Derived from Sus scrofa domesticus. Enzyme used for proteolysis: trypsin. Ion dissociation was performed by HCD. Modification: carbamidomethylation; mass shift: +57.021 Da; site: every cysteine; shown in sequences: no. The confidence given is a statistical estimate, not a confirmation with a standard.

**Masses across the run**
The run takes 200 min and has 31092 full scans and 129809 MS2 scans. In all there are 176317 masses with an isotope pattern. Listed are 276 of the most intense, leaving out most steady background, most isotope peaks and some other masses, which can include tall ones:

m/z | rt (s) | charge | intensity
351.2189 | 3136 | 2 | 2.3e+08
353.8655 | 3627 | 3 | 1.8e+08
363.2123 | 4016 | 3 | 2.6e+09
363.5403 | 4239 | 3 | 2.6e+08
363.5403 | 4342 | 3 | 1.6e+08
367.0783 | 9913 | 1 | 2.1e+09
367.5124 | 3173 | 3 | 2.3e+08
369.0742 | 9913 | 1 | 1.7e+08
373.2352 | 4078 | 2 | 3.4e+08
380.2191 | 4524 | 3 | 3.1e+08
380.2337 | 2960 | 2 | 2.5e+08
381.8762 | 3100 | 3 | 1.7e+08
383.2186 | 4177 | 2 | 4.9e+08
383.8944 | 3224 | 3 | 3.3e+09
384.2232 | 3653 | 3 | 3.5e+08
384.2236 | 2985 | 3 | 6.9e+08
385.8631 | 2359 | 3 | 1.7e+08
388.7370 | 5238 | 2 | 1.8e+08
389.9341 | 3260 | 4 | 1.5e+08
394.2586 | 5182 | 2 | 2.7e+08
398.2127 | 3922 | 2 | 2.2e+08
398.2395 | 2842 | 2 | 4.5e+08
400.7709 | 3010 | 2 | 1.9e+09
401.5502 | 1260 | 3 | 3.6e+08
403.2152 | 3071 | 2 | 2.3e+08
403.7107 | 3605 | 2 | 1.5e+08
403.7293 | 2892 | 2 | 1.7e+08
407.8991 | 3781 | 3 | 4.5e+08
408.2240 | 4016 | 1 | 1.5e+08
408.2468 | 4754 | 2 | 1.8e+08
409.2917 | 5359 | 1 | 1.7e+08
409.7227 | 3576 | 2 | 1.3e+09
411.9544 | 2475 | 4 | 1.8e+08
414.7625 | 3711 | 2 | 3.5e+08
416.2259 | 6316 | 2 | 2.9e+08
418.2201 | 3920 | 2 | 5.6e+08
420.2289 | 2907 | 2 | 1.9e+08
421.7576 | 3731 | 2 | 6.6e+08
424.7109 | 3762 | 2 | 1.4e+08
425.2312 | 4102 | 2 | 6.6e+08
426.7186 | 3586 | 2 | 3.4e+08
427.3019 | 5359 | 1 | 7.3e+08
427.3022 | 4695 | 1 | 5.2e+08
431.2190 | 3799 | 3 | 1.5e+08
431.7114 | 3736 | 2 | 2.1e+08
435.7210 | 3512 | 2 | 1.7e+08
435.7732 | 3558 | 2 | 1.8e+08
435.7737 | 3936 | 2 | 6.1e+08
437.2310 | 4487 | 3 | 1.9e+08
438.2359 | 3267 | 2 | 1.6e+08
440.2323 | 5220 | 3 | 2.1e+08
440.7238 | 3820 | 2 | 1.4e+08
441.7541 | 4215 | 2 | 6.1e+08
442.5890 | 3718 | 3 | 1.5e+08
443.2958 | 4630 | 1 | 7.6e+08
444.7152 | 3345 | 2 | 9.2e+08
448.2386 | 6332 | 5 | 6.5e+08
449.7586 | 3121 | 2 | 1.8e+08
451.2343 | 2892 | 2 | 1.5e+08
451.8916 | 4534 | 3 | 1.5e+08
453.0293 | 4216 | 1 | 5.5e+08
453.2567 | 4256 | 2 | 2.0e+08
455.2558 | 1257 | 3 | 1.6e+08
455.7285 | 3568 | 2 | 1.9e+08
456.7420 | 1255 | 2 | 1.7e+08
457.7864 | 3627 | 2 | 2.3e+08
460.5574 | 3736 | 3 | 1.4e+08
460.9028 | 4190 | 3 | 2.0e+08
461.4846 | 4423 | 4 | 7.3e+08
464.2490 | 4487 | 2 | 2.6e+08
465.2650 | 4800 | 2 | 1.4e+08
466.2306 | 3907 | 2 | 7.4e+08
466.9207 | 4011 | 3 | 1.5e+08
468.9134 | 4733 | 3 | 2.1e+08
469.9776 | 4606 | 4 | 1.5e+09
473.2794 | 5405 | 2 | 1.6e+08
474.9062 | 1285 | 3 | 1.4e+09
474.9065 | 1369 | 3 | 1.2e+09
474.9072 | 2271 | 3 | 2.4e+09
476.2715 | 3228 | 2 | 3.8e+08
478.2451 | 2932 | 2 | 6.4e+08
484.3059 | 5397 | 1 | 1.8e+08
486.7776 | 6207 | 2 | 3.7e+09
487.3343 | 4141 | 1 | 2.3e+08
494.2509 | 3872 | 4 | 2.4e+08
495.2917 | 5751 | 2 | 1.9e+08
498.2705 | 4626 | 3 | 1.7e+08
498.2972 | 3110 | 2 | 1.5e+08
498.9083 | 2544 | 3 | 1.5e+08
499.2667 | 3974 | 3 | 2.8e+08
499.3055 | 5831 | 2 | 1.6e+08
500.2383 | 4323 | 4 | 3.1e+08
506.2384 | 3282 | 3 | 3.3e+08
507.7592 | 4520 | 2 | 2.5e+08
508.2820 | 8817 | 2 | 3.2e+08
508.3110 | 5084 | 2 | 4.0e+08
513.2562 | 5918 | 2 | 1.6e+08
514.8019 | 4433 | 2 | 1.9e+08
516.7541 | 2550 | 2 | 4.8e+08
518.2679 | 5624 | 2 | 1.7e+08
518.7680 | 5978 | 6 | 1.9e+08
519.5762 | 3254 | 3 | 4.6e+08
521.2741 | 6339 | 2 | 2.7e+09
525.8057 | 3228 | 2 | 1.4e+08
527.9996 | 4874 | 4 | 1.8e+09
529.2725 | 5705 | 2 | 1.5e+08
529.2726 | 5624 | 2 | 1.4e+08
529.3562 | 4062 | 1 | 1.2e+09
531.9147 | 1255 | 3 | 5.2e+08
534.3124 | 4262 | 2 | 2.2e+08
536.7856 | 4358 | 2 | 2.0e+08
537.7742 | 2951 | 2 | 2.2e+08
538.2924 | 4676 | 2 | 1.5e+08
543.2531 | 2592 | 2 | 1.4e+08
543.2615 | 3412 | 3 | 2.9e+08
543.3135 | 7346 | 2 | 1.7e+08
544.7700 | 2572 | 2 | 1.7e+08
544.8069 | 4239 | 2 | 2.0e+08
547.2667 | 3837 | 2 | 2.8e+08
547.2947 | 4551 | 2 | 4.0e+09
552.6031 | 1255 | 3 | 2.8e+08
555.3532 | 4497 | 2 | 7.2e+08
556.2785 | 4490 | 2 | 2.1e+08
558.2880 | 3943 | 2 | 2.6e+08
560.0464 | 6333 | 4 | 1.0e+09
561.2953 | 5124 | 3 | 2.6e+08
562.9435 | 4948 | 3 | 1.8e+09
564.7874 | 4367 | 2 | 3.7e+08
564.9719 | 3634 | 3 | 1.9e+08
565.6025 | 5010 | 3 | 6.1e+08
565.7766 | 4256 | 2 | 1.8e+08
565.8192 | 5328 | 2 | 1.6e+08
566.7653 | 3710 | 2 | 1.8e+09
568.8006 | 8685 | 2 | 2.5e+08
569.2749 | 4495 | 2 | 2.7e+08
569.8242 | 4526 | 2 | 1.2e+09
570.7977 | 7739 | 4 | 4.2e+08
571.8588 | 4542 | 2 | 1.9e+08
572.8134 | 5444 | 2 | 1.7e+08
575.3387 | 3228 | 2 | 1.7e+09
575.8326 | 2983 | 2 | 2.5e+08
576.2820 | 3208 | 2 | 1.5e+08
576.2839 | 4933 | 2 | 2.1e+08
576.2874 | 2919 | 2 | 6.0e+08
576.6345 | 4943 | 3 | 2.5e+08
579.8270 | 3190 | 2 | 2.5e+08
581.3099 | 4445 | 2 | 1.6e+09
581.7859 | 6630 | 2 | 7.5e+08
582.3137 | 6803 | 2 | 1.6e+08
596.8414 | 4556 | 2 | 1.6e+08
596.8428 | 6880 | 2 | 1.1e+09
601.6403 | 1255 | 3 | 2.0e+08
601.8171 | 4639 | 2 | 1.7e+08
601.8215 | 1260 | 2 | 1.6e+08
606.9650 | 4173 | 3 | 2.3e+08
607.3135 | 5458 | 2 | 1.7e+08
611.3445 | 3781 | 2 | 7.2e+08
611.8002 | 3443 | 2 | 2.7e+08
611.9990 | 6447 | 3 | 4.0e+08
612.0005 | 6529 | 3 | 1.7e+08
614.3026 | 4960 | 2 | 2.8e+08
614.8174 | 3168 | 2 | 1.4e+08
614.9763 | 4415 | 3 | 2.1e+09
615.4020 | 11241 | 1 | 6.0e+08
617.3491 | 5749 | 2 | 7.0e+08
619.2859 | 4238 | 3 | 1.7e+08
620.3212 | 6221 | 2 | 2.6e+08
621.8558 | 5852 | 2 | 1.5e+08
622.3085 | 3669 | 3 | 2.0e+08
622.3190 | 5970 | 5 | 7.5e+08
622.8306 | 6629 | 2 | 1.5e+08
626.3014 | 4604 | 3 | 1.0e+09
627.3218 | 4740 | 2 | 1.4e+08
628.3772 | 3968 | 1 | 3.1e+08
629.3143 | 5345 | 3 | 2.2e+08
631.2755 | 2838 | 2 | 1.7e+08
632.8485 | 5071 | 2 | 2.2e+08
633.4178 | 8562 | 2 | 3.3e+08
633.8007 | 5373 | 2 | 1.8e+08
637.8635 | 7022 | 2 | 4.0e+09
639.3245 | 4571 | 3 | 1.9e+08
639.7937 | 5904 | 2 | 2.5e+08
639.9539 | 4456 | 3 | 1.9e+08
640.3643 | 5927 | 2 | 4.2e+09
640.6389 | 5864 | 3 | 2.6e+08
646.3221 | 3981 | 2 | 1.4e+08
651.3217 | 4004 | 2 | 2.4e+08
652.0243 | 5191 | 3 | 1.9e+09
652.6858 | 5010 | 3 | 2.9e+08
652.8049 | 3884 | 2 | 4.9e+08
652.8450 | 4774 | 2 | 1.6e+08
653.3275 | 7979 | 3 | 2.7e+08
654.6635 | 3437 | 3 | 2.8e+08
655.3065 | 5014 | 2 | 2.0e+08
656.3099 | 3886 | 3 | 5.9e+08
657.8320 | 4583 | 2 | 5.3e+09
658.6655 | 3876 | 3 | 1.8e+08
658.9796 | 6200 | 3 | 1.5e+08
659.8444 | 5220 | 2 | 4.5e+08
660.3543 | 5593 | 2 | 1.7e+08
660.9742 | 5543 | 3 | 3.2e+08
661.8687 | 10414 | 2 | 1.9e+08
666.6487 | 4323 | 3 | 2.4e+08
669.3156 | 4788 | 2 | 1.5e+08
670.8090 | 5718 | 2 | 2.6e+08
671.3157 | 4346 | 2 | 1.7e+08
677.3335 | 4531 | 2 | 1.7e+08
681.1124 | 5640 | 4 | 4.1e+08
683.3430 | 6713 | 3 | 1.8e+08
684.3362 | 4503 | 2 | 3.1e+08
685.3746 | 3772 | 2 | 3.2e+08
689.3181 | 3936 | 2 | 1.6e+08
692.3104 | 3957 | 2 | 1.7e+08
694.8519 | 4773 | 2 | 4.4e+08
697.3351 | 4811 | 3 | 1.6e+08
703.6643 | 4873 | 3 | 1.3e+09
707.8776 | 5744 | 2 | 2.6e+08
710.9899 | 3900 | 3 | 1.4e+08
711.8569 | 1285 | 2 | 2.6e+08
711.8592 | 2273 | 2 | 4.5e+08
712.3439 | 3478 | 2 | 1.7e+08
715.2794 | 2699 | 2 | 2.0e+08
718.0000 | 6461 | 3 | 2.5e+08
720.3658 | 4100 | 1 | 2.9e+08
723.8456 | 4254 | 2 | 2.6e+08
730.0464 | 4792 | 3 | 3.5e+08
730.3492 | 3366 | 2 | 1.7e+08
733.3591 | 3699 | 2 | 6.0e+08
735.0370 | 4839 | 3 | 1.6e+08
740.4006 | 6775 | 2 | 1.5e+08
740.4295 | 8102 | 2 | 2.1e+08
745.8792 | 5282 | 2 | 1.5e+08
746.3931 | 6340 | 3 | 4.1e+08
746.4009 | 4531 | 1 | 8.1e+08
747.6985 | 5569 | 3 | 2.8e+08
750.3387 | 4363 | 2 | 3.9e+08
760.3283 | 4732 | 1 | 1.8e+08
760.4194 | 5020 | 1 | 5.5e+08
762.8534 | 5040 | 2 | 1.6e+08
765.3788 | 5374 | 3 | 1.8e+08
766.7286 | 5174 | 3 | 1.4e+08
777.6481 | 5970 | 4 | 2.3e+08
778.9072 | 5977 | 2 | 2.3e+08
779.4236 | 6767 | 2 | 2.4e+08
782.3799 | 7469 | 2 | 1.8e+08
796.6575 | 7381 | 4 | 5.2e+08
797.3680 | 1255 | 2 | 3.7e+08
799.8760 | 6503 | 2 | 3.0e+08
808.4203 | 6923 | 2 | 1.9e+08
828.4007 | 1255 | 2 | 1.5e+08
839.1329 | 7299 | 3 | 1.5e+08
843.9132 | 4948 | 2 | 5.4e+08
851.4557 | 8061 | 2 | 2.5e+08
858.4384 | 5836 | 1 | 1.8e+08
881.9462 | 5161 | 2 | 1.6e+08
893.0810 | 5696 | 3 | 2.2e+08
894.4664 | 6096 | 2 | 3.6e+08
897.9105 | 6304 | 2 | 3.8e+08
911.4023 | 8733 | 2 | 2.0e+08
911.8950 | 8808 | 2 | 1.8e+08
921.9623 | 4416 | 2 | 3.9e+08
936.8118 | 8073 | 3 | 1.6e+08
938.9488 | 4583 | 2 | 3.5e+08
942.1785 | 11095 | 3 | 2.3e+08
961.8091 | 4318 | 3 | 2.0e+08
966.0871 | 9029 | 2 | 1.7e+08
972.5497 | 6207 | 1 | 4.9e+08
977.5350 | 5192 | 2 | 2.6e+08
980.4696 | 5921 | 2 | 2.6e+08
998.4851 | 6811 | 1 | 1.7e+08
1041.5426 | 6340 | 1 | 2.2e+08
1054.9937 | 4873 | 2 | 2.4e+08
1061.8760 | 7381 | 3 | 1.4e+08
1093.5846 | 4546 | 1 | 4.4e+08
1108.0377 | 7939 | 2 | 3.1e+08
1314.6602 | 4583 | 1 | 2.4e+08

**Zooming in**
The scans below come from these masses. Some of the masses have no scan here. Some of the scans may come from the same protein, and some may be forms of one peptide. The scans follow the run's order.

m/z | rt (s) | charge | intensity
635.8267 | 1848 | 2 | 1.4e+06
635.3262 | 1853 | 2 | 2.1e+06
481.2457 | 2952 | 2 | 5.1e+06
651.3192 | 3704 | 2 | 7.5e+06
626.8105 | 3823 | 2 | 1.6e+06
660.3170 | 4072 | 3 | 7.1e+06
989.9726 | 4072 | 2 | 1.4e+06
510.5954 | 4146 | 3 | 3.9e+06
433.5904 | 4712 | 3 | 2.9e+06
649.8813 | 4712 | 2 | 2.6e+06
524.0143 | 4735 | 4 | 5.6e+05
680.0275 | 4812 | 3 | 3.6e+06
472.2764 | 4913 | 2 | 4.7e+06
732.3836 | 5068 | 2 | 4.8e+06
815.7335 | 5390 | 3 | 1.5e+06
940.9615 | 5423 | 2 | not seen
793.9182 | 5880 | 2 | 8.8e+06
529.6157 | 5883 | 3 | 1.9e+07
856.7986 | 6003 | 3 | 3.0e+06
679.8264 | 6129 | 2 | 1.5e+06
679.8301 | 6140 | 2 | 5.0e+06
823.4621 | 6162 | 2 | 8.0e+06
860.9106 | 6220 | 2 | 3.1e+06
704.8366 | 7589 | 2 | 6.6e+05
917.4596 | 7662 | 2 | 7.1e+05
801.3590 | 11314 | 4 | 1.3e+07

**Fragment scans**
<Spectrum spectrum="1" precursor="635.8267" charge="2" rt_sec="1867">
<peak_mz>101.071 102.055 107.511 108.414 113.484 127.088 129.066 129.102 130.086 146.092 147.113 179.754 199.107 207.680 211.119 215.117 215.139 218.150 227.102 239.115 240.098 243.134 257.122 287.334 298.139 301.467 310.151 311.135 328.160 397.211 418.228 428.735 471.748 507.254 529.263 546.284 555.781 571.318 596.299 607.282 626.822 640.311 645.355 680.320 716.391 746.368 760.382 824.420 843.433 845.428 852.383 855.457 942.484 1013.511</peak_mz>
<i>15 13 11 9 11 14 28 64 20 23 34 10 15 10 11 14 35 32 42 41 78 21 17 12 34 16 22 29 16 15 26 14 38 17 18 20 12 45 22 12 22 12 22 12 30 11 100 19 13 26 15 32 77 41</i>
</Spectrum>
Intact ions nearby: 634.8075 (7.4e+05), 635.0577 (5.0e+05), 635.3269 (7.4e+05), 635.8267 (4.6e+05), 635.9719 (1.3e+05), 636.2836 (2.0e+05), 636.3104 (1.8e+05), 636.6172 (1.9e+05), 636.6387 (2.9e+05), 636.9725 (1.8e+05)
Ions assigned:
ion	m/z
y1 +K	147.113
y2 +A	218.150
y4 +AE	418.228
y5 +Q	546.284
y6 +V	645.355
y7 +A	716.391
y8 +E	845.428
y9 +P	942.484
y9^2	471.748
y10 +A	1013.511
b2 +QQ	257.122
b3 +A	328.160
y1-H2O	129.102
y1-NH3	130.086
y5-NH3	529.263
b2-H2O	239.115
b2-NH3	240.098
b3-H2O	310.151
b3-NH3	311.135
b6-H2O	607.282
a1	101.071
internal-PE-CO	199.107
internal-PE	227.102
internal-APE	298.139
internal-PEAVQA	596.299
imm. E	102.055
Assignment: QQAPEAVQAEAK selected as M+1, almost certain
From: Nestin (NES, I3LNY6)

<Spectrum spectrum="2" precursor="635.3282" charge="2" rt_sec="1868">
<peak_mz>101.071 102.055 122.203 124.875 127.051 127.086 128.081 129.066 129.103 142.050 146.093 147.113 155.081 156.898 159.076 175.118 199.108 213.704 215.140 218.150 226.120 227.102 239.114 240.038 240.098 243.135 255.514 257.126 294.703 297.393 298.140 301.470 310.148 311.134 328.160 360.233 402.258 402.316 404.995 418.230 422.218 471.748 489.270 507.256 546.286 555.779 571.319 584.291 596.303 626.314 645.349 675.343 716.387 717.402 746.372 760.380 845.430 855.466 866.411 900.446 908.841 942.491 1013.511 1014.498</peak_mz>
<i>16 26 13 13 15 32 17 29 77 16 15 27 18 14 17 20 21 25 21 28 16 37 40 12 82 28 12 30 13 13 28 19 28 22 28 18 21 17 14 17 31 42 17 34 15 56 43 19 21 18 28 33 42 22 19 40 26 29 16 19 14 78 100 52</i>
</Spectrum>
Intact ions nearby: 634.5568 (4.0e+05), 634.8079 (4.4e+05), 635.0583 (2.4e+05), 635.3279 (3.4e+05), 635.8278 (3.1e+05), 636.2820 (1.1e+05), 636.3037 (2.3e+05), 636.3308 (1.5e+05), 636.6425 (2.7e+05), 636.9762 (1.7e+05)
Ions assigned:
ion	m/z
y1 +K	147.113
y2 +A	218.150
y4 +AE	418.230
y5 +Q	546.286
y6 +V	645.349
y7 +A	716.387
y8 +E	845.430
y9 +P	942.491
y9^2	471.748
y10 +A	1013.511
b2 +QQ	257.126
b3 +A	328.160
y1-H2O	129.103
b2-H2O	239.114
b2-NH3	240.098
b3-H2O	310.148
b3-NH3	311.134
a1	101.071
precursor-H2O^2	626.314
internal-APE	298.140
internal-PEAVQA	596.303
imm. E	102.055
Assignment: QQAPEAVQAEAK, highly likely
From: Nestin (NES, I3LNY6)

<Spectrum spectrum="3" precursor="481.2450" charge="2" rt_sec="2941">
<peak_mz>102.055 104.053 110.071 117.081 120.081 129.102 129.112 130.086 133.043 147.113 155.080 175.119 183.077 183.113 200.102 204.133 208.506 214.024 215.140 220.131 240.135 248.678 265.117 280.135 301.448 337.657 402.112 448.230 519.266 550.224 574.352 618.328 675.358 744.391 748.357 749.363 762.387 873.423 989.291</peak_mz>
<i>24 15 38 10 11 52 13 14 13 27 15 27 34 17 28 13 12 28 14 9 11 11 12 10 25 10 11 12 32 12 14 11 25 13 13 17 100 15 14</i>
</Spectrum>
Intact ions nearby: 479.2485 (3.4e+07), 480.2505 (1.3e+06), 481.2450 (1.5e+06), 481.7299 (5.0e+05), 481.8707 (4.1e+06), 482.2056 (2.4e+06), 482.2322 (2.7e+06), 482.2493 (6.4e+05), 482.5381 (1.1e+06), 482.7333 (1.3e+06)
Ions assigned:
ion	m/z
y1 +R	175.119
y3 +SW	448.230
y4 +A	519.266
y5 +V	618.328
y6 +G	675.358
y7 +S	762.387
b2 +AQ	200.102
y8-NH3	873.423
b2-NH3	183.077
imm. R	129.112
Assignment: AQSGVASWR, almost certain
From: Nestin (NES, I3LNY6)

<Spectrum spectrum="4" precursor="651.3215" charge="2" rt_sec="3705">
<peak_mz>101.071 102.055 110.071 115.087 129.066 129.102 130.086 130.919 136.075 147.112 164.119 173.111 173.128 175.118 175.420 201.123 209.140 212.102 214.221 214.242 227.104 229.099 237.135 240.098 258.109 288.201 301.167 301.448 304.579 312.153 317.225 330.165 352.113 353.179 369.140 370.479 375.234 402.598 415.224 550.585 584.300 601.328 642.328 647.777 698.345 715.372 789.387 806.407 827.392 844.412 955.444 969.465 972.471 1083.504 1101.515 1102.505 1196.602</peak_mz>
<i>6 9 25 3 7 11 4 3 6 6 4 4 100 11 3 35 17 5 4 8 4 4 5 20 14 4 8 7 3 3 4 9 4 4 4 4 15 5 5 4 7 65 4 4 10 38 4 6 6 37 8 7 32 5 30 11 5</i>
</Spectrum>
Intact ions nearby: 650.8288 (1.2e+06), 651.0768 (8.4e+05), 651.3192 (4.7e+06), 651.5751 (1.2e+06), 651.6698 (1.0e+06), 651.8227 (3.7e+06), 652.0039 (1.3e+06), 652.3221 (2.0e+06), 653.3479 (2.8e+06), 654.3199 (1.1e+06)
Ions assigned:
ion	m/z
y1 +R	175.118
y2 +L	288.201
y3 +S	375.234
y5 +PE	601.328
y5^2	301.167
y6 +N	715.372
y7 +E	844.412
y8 +Q	972.471
y9 +E	1101.515
b2 +SL	201.123
b3 +E	330.165
y5-NH3	584.300
y6-NH3	698.345
y7-NH3	827.392
y8-NH3	955.444
y9-H2O	1083.504
b3-H2O	312.153
a2	173.128
internal-NP	212.102
internal-PE	227.104
internal-EQ-H2O	240.098
internal-EQ	258.109
imm. Q	101.071
imm. E	102.055
Assignment: SLEQENPESLR, almost certain
From: Nestin (NES, I3LNY6)

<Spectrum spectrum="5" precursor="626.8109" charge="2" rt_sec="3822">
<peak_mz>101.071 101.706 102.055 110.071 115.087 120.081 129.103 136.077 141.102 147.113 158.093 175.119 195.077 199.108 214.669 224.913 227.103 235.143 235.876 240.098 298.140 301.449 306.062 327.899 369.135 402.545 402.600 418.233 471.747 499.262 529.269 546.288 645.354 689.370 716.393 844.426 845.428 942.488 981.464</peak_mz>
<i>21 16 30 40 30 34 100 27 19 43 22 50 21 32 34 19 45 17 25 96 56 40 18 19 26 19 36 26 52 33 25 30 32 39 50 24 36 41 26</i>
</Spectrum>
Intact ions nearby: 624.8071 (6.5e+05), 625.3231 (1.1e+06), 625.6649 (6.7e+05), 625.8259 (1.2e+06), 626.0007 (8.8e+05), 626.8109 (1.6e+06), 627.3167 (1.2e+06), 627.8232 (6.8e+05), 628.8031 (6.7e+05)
Compared with scan 2, this peptide measures about 17.03 Da lighter. Recurring here: scan 2's y1, y4, y5, y6, y7, y8, y9 and y9^2. Moved by the same mass: that scan's b2 to 240.098.
Ions assigned:
ion	m/z
y1 +K	147.113
y4 +AEA	418.233
y5 +Q	546.288
y6 +V	645.354
y7 +A	716.393
y8 +E	845.428
y9 +P	942.488
y9^2	471.747
b2 +(-17.03)-QQ	240.098
y1-H2O	129.103
internal-APE	298.140
imm. Q	101.071
imm. E	102.055
Assignment: (-17.03)-QQAPEAVQAEAK, almost certain
From: Nestin (NES, I3LNY6)

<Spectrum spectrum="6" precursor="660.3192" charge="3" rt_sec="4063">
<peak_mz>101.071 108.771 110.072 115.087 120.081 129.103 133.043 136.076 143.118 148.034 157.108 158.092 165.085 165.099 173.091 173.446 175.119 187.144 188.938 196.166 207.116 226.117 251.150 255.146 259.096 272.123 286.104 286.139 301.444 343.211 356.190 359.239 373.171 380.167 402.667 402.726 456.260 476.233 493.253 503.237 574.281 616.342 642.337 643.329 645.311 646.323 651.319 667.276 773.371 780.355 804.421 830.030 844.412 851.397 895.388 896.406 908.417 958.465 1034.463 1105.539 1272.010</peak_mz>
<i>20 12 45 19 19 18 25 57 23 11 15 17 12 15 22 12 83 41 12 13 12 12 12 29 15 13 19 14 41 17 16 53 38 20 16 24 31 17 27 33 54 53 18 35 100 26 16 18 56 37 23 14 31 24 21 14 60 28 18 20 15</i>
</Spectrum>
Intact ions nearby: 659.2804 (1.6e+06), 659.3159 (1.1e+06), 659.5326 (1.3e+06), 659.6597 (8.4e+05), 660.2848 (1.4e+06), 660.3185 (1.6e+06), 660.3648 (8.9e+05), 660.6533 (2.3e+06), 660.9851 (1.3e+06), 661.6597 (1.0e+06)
Ions assigned:
ion	m/z
y1 +R	175.119
y3 +AP	343.211
y4 +C	503.237
y5 +A	574.281
y6 +A	645.311
y7 +Q	773.371
y8 +A	844.412
y9 +N	958.465
b6	667.276
b7 +L	780.355
b8 +A	851.397
b9 +G	908.417
y1-H2O	157.108
y1-NH3	158.092
y2-NH3	255.146
a2	115.087
imm. Q	101.071
imm. H	110.072
imm. C(cam)	133.043
Assignment: AAHEEELAGLNAQAACAPR, almost certain
From: Nestin (NES, I3LNY6)

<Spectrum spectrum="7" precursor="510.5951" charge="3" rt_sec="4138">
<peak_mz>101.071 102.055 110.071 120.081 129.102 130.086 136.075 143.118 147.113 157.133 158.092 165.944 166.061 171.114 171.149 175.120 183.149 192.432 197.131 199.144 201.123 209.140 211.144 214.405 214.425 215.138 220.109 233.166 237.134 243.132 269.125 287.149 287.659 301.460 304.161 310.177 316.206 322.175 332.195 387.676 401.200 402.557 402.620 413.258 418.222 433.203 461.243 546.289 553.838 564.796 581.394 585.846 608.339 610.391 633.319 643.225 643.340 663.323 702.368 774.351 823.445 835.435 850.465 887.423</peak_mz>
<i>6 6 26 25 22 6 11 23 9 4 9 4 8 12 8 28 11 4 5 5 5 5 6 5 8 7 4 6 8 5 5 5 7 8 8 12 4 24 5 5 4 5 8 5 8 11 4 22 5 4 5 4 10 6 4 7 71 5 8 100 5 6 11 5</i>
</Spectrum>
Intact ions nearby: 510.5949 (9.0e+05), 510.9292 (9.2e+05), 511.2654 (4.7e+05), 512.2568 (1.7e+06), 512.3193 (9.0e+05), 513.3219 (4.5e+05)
Ions assigned:
ion	m/z
y1 +R	175.120
y2 +E	304.161
y3 +E	433.203
y4 +L	546.289
y5 +P	643.340
y5^2	322.175
b3 +FRN	418.222
b7	774.351
b7^2	387.676
b8 +I	887.423
y1-NH3	158.092
b2-NH3	287.149
b3-NH3	401.200
internal-IP-CO	183.149
internal-IP	211.144
internal-LE-CO	215.138
internal-LE	243.132
imm. E	102.055
imm. F	120.081
Assignment: FRNPSGDIPLEER, almost certain
From: Cell cycle control protein (TMEM30A, A0A8D1F655)

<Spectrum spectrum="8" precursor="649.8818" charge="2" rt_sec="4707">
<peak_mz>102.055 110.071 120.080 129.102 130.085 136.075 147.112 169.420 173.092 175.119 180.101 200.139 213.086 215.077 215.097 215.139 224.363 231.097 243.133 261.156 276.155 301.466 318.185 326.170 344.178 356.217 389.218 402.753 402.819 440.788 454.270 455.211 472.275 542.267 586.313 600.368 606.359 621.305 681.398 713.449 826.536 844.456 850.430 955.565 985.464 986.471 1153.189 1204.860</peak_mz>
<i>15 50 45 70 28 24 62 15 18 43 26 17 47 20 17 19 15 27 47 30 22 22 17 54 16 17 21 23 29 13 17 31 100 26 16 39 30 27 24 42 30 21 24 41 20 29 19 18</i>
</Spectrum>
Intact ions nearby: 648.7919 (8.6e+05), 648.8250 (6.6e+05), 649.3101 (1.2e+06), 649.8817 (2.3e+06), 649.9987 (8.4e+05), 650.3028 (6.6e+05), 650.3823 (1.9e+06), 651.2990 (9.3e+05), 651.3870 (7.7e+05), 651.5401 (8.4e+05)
Ions assigned:
ion	m/z
y1 +K	147.112
y2 +E	276.155
y4 +PV	472.275
y5 +K	600.368
y6 +L	713.449
y7 +L	826.536
y8 +E	955.565
b2 +ET	231.097
b3 +L	344.178
b5 +EL	586.313
y1-H2O	129.102
y1-NH3	130.085
y4-H2O	454.270
b2-H2O	213.086
b3-H2O	326.170
b4-H2O	455.211
a1	102.055
internal-TL	215.139
internal-LE	243.133
internal-LEL	356.217
Assignment: ETLELLKPVEK, almost certain
From: Nestin (NES, I3LNY6)

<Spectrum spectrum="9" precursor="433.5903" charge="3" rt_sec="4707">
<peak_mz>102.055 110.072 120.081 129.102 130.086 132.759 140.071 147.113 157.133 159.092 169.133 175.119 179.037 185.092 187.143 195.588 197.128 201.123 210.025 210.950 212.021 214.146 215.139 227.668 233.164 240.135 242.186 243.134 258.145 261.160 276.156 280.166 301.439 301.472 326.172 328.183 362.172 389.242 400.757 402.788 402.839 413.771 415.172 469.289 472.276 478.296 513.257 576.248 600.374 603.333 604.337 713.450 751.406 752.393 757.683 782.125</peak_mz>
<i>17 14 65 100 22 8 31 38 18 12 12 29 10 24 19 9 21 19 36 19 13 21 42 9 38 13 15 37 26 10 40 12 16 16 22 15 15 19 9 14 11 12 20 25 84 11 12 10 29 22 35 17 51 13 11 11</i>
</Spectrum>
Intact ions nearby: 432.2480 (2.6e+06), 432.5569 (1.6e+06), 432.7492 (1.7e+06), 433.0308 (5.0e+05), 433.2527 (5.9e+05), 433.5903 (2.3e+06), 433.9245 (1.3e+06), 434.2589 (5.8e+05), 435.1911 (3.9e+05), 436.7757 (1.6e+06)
The same neutral mass as scan 8, at another charge and at about the same time. Recurring here: that scan's y1, y2, y4, y5 and y6.
Ions assigned:
ion	m/z
y1 +K	147.113
y2 +E	276.156
y4 +PV	472.276
y5 +K	600.374
y6 +L	713.450
y7^2 +L	413.771
y8^2 +E	478.296
y1-H2O	129.102
y1-NH3	130.086
y2-H2O	258.145
y8-H2O^2	469.289
b3-H2O	326.172
a1	102.055
Assignment: ETLELLKPVEK, almost certain
From: Nestin (NES, I3LNY6)

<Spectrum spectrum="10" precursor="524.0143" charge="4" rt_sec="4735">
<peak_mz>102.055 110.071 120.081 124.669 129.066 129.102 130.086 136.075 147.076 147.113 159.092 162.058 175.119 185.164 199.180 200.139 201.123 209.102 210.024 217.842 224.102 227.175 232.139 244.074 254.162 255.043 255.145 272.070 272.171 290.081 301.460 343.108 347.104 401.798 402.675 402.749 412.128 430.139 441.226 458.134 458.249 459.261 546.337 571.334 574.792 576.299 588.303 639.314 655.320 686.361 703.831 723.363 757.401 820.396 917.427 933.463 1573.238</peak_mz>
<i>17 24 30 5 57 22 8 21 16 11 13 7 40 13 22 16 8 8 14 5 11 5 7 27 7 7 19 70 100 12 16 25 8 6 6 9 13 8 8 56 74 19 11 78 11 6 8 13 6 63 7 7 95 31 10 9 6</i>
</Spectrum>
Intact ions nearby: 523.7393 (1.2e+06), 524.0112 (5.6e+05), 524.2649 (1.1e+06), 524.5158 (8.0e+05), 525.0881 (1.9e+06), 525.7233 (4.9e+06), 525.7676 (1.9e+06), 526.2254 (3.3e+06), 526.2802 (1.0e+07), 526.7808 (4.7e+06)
Ions assigned:
ion	m/z
y1 +R	175.119
y2 +G	232.139
y5 +GVA	459.261
y6 +E	588.303
b2 +HA	209.102
b11^2	574.792
b12^2 +E	639.314
b13^2 +E	703.831
imm. E	102.055
imm. H	110.071
Assignment: HAAEVARDNLAEEVEGVAGR, highly likely
From: Nestin (NES, I3LNY6)

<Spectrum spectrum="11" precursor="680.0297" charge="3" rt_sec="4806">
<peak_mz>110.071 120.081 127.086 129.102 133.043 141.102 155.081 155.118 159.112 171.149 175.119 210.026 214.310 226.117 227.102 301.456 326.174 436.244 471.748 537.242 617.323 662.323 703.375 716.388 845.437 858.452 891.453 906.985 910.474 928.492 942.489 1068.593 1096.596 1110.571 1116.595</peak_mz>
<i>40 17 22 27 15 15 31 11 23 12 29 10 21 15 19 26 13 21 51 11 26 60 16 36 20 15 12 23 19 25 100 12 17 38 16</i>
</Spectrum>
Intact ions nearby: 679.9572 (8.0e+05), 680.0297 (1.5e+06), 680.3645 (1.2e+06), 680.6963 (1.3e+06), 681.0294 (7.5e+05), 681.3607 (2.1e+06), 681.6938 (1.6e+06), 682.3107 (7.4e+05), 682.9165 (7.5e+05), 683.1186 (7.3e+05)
Ions assigned:
ion	m/z
y1 +R	175.119
y5	617.323
y6 +V	716.388
y7 +E	845.437
y8 +P	942.489
y8^2	471.748
y10 +PA	1110.571
y13^2 +PPT	703.375
y16^2 +PRG	858.452
y17^2 +P	906.985
b2 +GP	155.081
b3 +A	226.117
b10	928.492
b12 +PA	1096.596
b10-H2O	910.474
a2	127.086
a12	1068.593
internal-PE	227.102
Assignment: GPAPPRGPPTPAPEVEELAR, almost certain
From: Nestin (NES, I3LNY6)

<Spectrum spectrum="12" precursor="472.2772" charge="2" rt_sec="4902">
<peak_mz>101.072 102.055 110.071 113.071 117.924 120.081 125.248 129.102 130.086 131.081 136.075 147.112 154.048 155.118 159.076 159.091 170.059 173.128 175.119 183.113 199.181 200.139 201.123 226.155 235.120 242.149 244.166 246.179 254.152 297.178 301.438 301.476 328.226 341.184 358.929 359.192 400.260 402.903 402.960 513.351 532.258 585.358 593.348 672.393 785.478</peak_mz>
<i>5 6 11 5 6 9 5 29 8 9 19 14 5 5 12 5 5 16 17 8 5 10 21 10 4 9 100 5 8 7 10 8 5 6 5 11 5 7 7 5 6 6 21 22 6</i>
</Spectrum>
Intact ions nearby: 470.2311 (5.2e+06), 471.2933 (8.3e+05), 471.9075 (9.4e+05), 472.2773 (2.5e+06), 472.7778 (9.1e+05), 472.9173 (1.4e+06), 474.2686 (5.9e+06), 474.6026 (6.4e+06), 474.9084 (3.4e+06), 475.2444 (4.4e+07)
Ions assigned:
ion	m/z
y1 +K	147.112
y2 +P	244.166
y6	672.393
y7 +L	785.478
b2 +AS	159.076
b4 +LS	359.192
b6 +IL	585.358
y1-H2O	129.102
y1-NH3	130.086
y2-H2O	226.155
b3-H2O	254.152
b4-H2O	341.184
a2	131.081
Assignment: ASLSILDPK, almost certain
From: Nestin (NES, I3LNY6)

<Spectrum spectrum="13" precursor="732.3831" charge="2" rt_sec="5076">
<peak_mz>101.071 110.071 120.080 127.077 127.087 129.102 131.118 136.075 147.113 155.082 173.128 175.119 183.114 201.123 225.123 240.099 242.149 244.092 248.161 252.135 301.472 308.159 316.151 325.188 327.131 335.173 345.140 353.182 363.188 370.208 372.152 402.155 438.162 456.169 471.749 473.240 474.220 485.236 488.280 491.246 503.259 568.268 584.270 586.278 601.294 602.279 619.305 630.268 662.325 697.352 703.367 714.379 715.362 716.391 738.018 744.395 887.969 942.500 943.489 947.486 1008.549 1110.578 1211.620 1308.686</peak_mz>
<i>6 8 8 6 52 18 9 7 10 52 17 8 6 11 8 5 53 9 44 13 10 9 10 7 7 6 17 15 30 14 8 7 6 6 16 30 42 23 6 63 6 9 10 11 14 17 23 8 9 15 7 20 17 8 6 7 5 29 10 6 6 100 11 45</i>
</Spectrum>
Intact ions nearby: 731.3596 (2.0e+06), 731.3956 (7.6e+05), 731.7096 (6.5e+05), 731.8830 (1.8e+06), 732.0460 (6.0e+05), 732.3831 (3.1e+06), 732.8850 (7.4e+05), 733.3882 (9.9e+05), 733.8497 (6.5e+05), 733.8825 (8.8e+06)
Ions assigned:
ion	m/z
y1 +R	175.119
y4 +ELA	488.280
y6 +VE	716.391
y8 +PE	942.500
y8^2	471.749
y10 +PA	1110.578
y11 +T	1211.620
y12 +P	1308.686
y13^2 +P	703.367
b2 +GP	155.082
b3 +P	252.135
b4 +T	353.182
b4-H2O	335.173
b6-H2O	503.259
a2	127.087
a4	325.188
Assignment: GPPTPAPEVEELAR selected as M+1, almost certain
From: Nestin (NES, I3LNY6)

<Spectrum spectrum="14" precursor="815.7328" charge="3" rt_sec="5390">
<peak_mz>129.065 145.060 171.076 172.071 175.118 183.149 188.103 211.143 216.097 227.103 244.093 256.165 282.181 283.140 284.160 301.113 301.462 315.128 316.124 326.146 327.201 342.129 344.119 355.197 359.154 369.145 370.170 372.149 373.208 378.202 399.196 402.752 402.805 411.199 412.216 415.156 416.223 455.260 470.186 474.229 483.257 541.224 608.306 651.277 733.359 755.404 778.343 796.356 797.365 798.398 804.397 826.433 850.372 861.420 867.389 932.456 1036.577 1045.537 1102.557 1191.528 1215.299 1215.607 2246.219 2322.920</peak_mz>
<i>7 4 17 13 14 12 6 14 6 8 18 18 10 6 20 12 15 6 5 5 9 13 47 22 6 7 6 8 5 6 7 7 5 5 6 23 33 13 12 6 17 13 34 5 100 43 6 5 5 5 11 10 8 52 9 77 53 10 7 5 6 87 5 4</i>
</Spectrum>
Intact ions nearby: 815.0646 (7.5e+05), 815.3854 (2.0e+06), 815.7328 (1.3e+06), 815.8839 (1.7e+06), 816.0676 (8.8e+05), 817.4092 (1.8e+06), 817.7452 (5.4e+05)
Ions assigned:
ion	m/z
y1 +R	175.118
y4 +SPD	474.229
y7 +PAL	755.404
y7^2	378.202
y8 +A	826.433
y10 +PL	1036.577
b8	796.356
b9 +A	867.389
y3-NH3	370.170
b3-NH3	369.145
b7-NH3	651.277
b8-H2O	778.343
b9-NH3	850.372
b8 iso1	797.365
Assignment: QQEAGPGQAPEDQAPLAPALSPDR selected as M+2, highly likely
From: Nestin (NES, I3LNY6)

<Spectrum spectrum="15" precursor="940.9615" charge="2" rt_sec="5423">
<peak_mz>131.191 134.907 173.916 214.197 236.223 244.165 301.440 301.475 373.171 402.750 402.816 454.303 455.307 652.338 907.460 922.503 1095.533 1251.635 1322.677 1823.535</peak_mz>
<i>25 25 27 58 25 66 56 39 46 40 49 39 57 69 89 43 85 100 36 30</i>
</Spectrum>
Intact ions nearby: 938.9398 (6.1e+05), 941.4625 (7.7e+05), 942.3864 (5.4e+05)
Ions assigned:
ion	m/z
y6	652.338
y9 +PSA	907.460
y11 +ST	1095.533
y13 +GV	1251.635
y14 +A	1322.677
internal-STPS	373.171
Assignment: ADAGPFAGVSTPSAPPGPER, highly likely
From: Protein transport protein sec16 (SEC16A, A0A8D1UTE2)

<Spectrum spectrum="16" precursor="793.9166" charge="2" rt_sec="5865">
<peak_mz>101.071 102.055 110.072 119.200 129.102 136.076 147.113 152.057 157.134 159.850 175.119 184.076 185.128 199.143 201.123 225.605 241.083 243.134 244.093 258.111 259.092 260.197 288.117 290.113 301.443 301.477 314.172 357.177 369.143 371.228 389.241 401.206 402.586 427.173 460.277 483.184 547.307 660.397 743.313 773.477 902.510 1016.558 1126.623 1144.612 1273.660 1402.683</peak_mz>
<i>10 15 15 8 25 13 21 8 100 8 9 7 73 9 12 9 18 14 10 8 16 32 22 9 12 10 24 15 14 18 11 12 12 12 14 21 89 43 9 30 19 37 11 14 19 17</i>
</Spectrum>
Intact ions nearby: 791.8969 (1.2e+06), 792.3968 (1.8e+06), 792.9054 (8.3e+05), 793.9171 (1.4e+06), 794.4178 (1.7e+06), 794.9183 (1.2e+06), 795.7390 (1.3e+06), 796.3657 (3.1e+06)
Ions assigned:
ion	m/z
y1 +K	147.113
y2 +L	260.197
y3 +E	389.241
y4 +A	460.277
y5 +S	547.307
y6 +L	660.397
y7 +L	773.477
y8 +E	902.510
y9 +N	1016.558
y10 +Q	1144.612
y11 +E	1273.660
y12 +E	1402.683
b2 +AL	185.128
b3 +E	314.172
y1-H2O	129.102
y3-H2O	371.228
y10-H2O	1126.623
a2	157.134
internal-LS	201.123
internal-EE-H2O	241.083
internal-LE	243.134
internal-NE	244.093
internal-EE	259.092
internal-SAE	288.117
internal-NEL	357.177
internal-LSAE	401.206
imm. Q	101.071
imm. E	102.055
Assignment: ALEEQNELLSAELK, almost certain
From: Nestin (NES, I3LNY6)

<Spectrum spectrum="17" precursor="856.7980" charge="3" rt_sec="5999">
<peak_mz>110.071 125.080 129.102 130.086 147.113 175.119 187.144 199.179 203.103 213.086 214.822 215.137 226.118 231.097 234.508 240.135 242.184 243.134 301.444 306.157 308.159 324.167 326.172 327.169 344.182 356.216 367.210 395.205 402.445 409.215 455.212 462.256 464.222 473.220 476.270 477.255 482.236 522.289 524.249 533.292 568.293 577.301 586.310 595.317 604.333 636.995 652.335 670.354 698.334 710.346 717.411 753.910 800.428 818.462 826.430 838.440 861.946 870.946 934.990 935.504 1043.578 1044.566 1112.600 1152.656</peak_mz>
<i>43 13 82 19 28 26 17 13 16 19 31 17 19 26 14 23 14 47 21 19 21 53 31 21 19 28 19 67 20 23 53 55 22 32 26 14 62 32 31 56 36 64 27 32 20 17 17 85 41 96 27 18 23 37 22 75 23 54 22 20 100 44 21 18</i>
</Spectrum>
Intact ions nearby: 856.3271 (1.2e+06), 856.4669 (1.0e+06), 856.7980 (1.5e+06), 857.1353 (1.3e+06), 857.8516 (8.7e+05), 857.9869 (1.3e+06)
Ions assigned:
ion	m/z
y1 +K	147.113
y4 +SLE	476.270
y5 +Q	604.333
y6 +L	717.411
y7 +T	818.462
y9 +PQ	1043.578
y9^2	522.289
y15^2	870.946
y16^2 +K	934.990
y19^2 +ELL	1112.600
b2 +ET	231.097
b3 +L	344.182
b4 +E	473.220
b5 +L	586.310
b10	1152.656
y1-H2O	129.102
y1-NH3	130.086
y15-H2O^2	861.946
b2-H2O	213.086
b3-H2O	326.172
b4-H2O	455.212
b5-H2O	568.293
b13-H2O^2	753.910
a2	203.103
internal-PQT	327.169
internal-LEL	356.216
internal-PVEKED	698.334
Assignment: ETLELLKPVEKEDPQTLQSLEK selected as M+1, almost certain
From: Nestin (NES, I3LNY6)

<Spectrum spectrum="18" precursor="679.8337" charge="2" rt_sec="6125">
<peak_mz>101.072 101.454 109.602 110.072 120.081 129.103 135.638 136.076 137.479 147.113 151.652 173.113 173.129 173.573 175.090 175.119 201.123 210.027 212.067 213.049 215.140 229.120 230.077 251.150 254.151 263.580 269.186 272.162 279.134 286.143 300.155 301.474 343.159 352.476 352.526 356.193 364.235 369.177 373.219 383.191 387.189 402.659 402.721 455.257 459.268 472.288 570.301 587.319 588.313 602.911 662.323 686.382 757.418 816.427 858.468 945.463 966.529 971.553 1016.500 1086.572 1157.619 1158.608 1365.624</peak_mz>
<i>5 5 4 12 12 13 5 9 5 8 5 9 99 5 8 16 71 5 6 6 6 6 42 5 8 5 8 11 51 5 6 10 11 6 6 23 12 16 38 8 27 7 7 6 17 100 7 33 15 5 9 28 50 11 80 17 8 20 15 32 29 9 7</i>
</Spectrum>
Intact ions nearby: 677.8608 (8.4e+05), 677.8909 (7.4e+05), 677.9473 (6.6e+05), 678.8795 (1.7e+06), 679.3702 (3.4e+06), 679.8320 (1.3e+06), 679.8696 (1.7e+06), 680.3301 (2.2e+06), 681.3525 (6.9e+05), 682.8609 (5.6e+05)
Relative to scan 10, this peptide measures about 734.38 Da lighter. Shared peaks include scan 10's y1, y5 and y6.
Ions assigned:
ion	m/z
y1 +R	175.119
y5	459.268
y6 +E	588.313
y8 +EV	816.427
y9 +E	945.463
y10 +A	1016.500
b2 +DN	230.077
b3 +L	343.159
y6-H2O	570.301
y6-NH3^2	286.143
b2-H2O	212.067
b2-NH3	213.049
Assignment: DNLAEEVEGVAGR, highly likely
From: Nestin (NES, I3LNY6)
Looks chimeric with: SLADLTAVDVPTR [z=2] - b2 201.123, b3 272.162, y3 373.219, b4 387.189, y4 472.288, y5 587.319, y6 686.382, y7 757.418, y8 858.468, y9 971.553, y10 1086.572, y11 1157.619

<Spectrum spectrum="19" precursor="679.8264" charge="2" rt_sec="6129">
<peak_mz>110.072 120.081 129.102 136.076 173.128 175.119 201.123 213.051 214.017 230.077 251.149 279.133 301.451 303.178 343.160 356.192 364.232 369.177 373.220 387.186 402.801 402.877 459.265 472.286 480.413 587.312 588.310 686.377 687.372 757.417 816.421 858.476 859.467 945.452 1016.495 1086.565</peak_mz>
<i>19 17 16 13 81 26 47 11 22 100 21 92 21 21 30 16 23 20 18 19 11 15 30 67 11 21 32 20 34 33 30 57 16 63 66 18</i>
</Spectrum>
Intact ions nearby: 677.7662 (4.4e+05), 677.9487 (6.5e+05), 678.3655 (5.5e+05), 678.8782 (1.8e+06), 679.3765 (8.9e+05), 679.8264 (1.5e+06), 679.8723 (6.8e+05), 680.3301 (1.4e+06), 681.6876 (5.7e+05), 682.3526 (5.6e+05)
The same precursor as scan 18 and at about the same time. Shared peaks include that scan's b2, b3, y1, y5, y6, y8, y9 and y10.
Ions assigned:
ion	m/z
y1 +R	175.119
y3 +AG	303.178
y5 +GV	459.265
y6 +E	588.310
y7 +V	687.372
y8 +E	816.421
y9 +E	945.452
y10 +A	1016.495
b2 +DN	230.077
b3 +L	343.160
b2-NH3	213.051
Assignment: DNLAEEVEGVAGR, highly likely
From: Nestin (NES, I3LNY6)
Looks chimeric with: SLADLTAVDVPTR [z=2] - b2 201.123, y3 373.220, b4 387.186, y4 472.286, y5 587.312, y6 686.377, y7 757.417

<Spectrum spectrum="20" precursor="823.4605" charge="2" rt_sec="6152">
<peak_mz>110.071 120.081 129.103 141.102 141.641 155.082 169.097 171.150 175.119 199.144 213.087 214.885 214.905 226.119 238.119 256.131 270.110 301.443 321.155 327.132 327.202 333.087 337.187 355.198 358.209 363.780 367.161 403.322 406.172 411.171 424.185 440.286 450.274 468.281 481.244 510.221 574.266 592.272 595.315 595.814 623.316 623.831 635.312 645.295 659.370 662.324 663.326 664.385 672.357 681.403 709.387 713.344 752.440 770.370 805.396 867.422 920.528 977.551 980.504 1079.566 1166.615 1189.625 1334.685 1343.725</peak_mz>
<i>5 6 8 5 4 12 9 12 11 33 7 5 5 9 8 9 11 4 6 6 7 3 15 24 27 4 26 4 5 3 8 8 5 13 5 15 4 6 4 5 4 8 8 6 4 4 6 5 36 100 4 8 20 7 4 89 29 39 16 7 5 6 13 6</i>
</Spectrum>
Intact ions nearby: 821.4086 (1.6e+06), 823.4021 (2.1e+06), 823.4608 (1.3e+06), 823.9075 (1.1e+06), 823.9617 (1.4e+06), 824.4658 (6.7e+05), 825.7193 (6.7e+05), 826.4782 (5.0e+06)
Ions assigned:
ion	m/z
y4	358.209
y7 +PEE	713.344
y8 +G	770.370
y9 +P	867.422
y10 +L	980.504
y11 +V	1079.566
y12 +S	1166.615
y14 +PA	1334.685
b2 +VV	199.144
y1-H2O	129.103
a2	171.150
internal-PAS-H2O	238.119
internal-PAS	256.131
internal-PASV	355.198
internal-PASVL	468.281
internal-PGPEE	510.221
Assignment: VVIPASVLPGPEEPGGK, almost certain
From: Nestin (NES, I3LNY6)

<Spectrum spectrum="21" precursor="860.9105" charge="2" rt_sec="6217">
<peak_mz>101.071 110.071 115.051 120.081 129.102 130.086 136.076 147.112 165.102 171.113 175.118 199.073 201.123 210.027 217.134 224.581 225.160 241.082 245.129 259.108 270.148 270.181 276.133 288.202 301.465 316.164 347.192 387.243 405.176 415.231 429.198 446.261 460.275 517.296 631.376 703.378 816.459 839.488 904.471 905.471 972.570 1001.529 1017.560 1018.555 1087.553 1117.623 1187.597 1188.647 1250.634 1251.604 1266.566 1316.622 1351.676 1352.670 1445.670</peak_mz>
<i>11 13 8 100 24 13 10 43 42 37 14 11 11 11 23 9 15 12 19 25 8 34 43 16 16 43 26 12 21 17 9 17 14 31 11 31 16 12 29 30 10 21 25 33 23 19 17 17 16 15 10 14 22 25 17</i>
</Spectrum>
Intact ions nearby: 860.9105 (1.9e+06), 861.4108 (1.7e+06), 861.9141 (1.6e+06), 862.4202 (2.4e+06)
Ions assigned:
ion	m/z
y1 +K	147.112
y3 +AE	347.192
y4 +L	460.275
y5 +G	517.296
y6 +W	703.378
y7 +I	816.459
y9 +GQ	1001.529
y11 +GE	1187.597
b2 +FQ	276.133
b3 +E	405.176
b13	1445.670
y1-H2O	129.102
y1-NH3	130.086
b2-NH3	259.108
imm. Q	101.071
imm. F	120.081
Assignment: FQEEGEGQIWGLAEK, almost certain
From: Nestin (NES, I3LNY6)

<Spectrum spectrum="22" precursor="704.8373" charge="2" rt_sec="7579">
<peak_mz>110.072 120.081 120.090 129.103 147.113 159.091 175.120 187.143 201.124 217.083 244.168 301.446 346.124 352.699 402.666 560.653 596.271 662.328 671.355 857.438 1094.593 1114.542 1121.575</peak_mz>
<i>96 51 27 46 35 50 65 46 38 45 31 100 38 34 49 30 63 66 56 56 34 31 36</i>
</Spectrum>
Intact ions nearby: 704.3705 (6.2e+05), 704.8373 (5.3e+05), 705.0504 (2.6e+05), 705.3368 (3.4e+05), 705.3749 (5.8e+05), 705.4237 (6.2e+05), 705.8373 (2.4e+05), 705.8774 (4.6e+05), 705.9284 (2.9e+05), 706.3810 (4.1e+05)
Ions assigned:
ion	m/z
y1 +R	175.120
y5	671.355
y6 +W	857.438
y8 +TY	1121.575
b2 +DT	217.083
imm. W	159.091
Assignment: DTATYWPVNWR, highly likely
From: Putative E3 ubiquitin-protein ligase UBR7 (UBR7, A0A8D0MV06)

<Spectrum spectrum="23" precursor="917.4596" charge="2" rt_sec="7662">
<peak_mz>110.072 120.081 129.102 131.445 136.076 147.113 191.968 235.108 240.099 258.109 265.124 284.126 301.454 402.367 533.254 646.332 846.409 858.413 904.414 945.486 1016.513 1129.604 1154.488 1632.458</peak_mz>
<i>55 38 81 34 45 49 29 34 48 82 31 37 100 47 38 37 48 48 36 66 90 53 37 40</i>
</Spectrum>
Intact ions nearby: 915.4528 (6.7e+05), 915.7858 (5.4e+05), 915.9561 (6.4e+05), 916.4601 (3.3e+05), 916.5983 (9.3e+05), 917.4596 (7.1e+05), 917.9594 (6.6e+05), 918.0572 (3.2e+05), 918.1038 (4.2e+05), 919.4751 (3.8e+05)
Ions assigned:
ion	m/z
y1 +K	147.113
y4 +EQE	533.254
y5 +L	646.332
y7 +EA	846.409
y8 +V	945.486
y9 +A	1016.513
y10 +L	1129.604
y1-H2O	129.102
b3-H2O	284.126
imm. F	120.081
Assignment: ATEQFQLAVEALEQEK, highly likely
From: Nestin (NES, I3LNY6)

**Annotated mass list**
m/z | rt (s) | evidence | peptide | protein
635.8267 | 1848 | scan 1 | QQAPEAVQAEAK selected as M+1 | NES
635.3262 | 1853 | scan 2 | QQAPEAVQAEAK | NES
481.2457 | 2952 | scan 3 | AQSGVASWR | NES
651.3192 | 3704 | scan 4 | SLEQENPESLR | NES
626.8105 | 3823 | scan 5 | (-17.03)-QQAPEAVQAEAK | NES
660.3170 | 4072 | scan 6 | AAHEEELAGLNAQAACAPR | NES
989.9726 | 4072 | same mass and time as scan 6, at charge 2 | AAHEEELAGLNAQAACAPR | NES
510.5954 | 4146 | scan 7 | FRNPSGDIPLEER | TMEM30A
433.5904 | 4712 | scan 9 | ETLELLKPVEK | NES
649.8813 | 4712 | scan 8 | ETLELLKPVEK | NES
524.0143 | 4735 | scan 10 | HAAEVARDNLAEEVEGVAGR | NES
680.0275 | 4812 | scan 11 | GPAPPRGPPTPAPEVEELAR | NES
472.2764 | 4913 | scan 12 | ASLSILDPK | NES
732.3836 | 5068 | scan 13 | GPPTPAPEVEELAR selected as M+1 | NES
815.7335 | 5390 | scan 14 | QQEAGPGQAPEDQAPLAPALSPDR selected as M+2 | NES
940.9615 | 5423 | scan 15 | ADAGPFAGVSTPSAPPGPER | SEC16A
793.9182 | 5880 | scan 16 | ALEEQNELLSAELK | NES
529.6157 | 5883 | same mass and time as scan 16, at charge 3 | ALEEQNELLSAELK | NES
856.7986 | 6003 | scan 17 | ETLELLKPVEKEDPQTLQSLEK selected as M+1 | NES
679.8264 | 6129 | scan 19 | DNLAEEVEGVAGR | NES
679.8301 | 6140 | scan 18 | DNLAEEVEGVAGR | NES
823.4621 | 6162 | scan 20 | VVIPASVLPGPEEPGGK | NES
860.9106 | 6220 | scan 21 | FQEEGEGQIWGLAEK | NES
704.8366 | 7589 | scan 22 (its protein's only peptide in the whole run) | DTATYWPVNWR | UBR7 (rests on one peptide)
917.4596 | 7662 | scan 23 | ATEQFQLAVEALEQEK | NES
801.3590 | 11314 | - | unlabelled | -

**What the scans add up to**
- Scans 1, 2, 3, 4, 5, 6, 8, 9, 10, 11, 12, 13, 14, 16, 17, 18, 19, 20, 21 and 23: 16 peptides of Nestin (NES, I3LNY6). These scans cover residues 150-163, 167-175, 197-216, 264-302, 378-393, 444-452, 544-596, 615-629, 693-703 and 741-762 of its 1764 residues.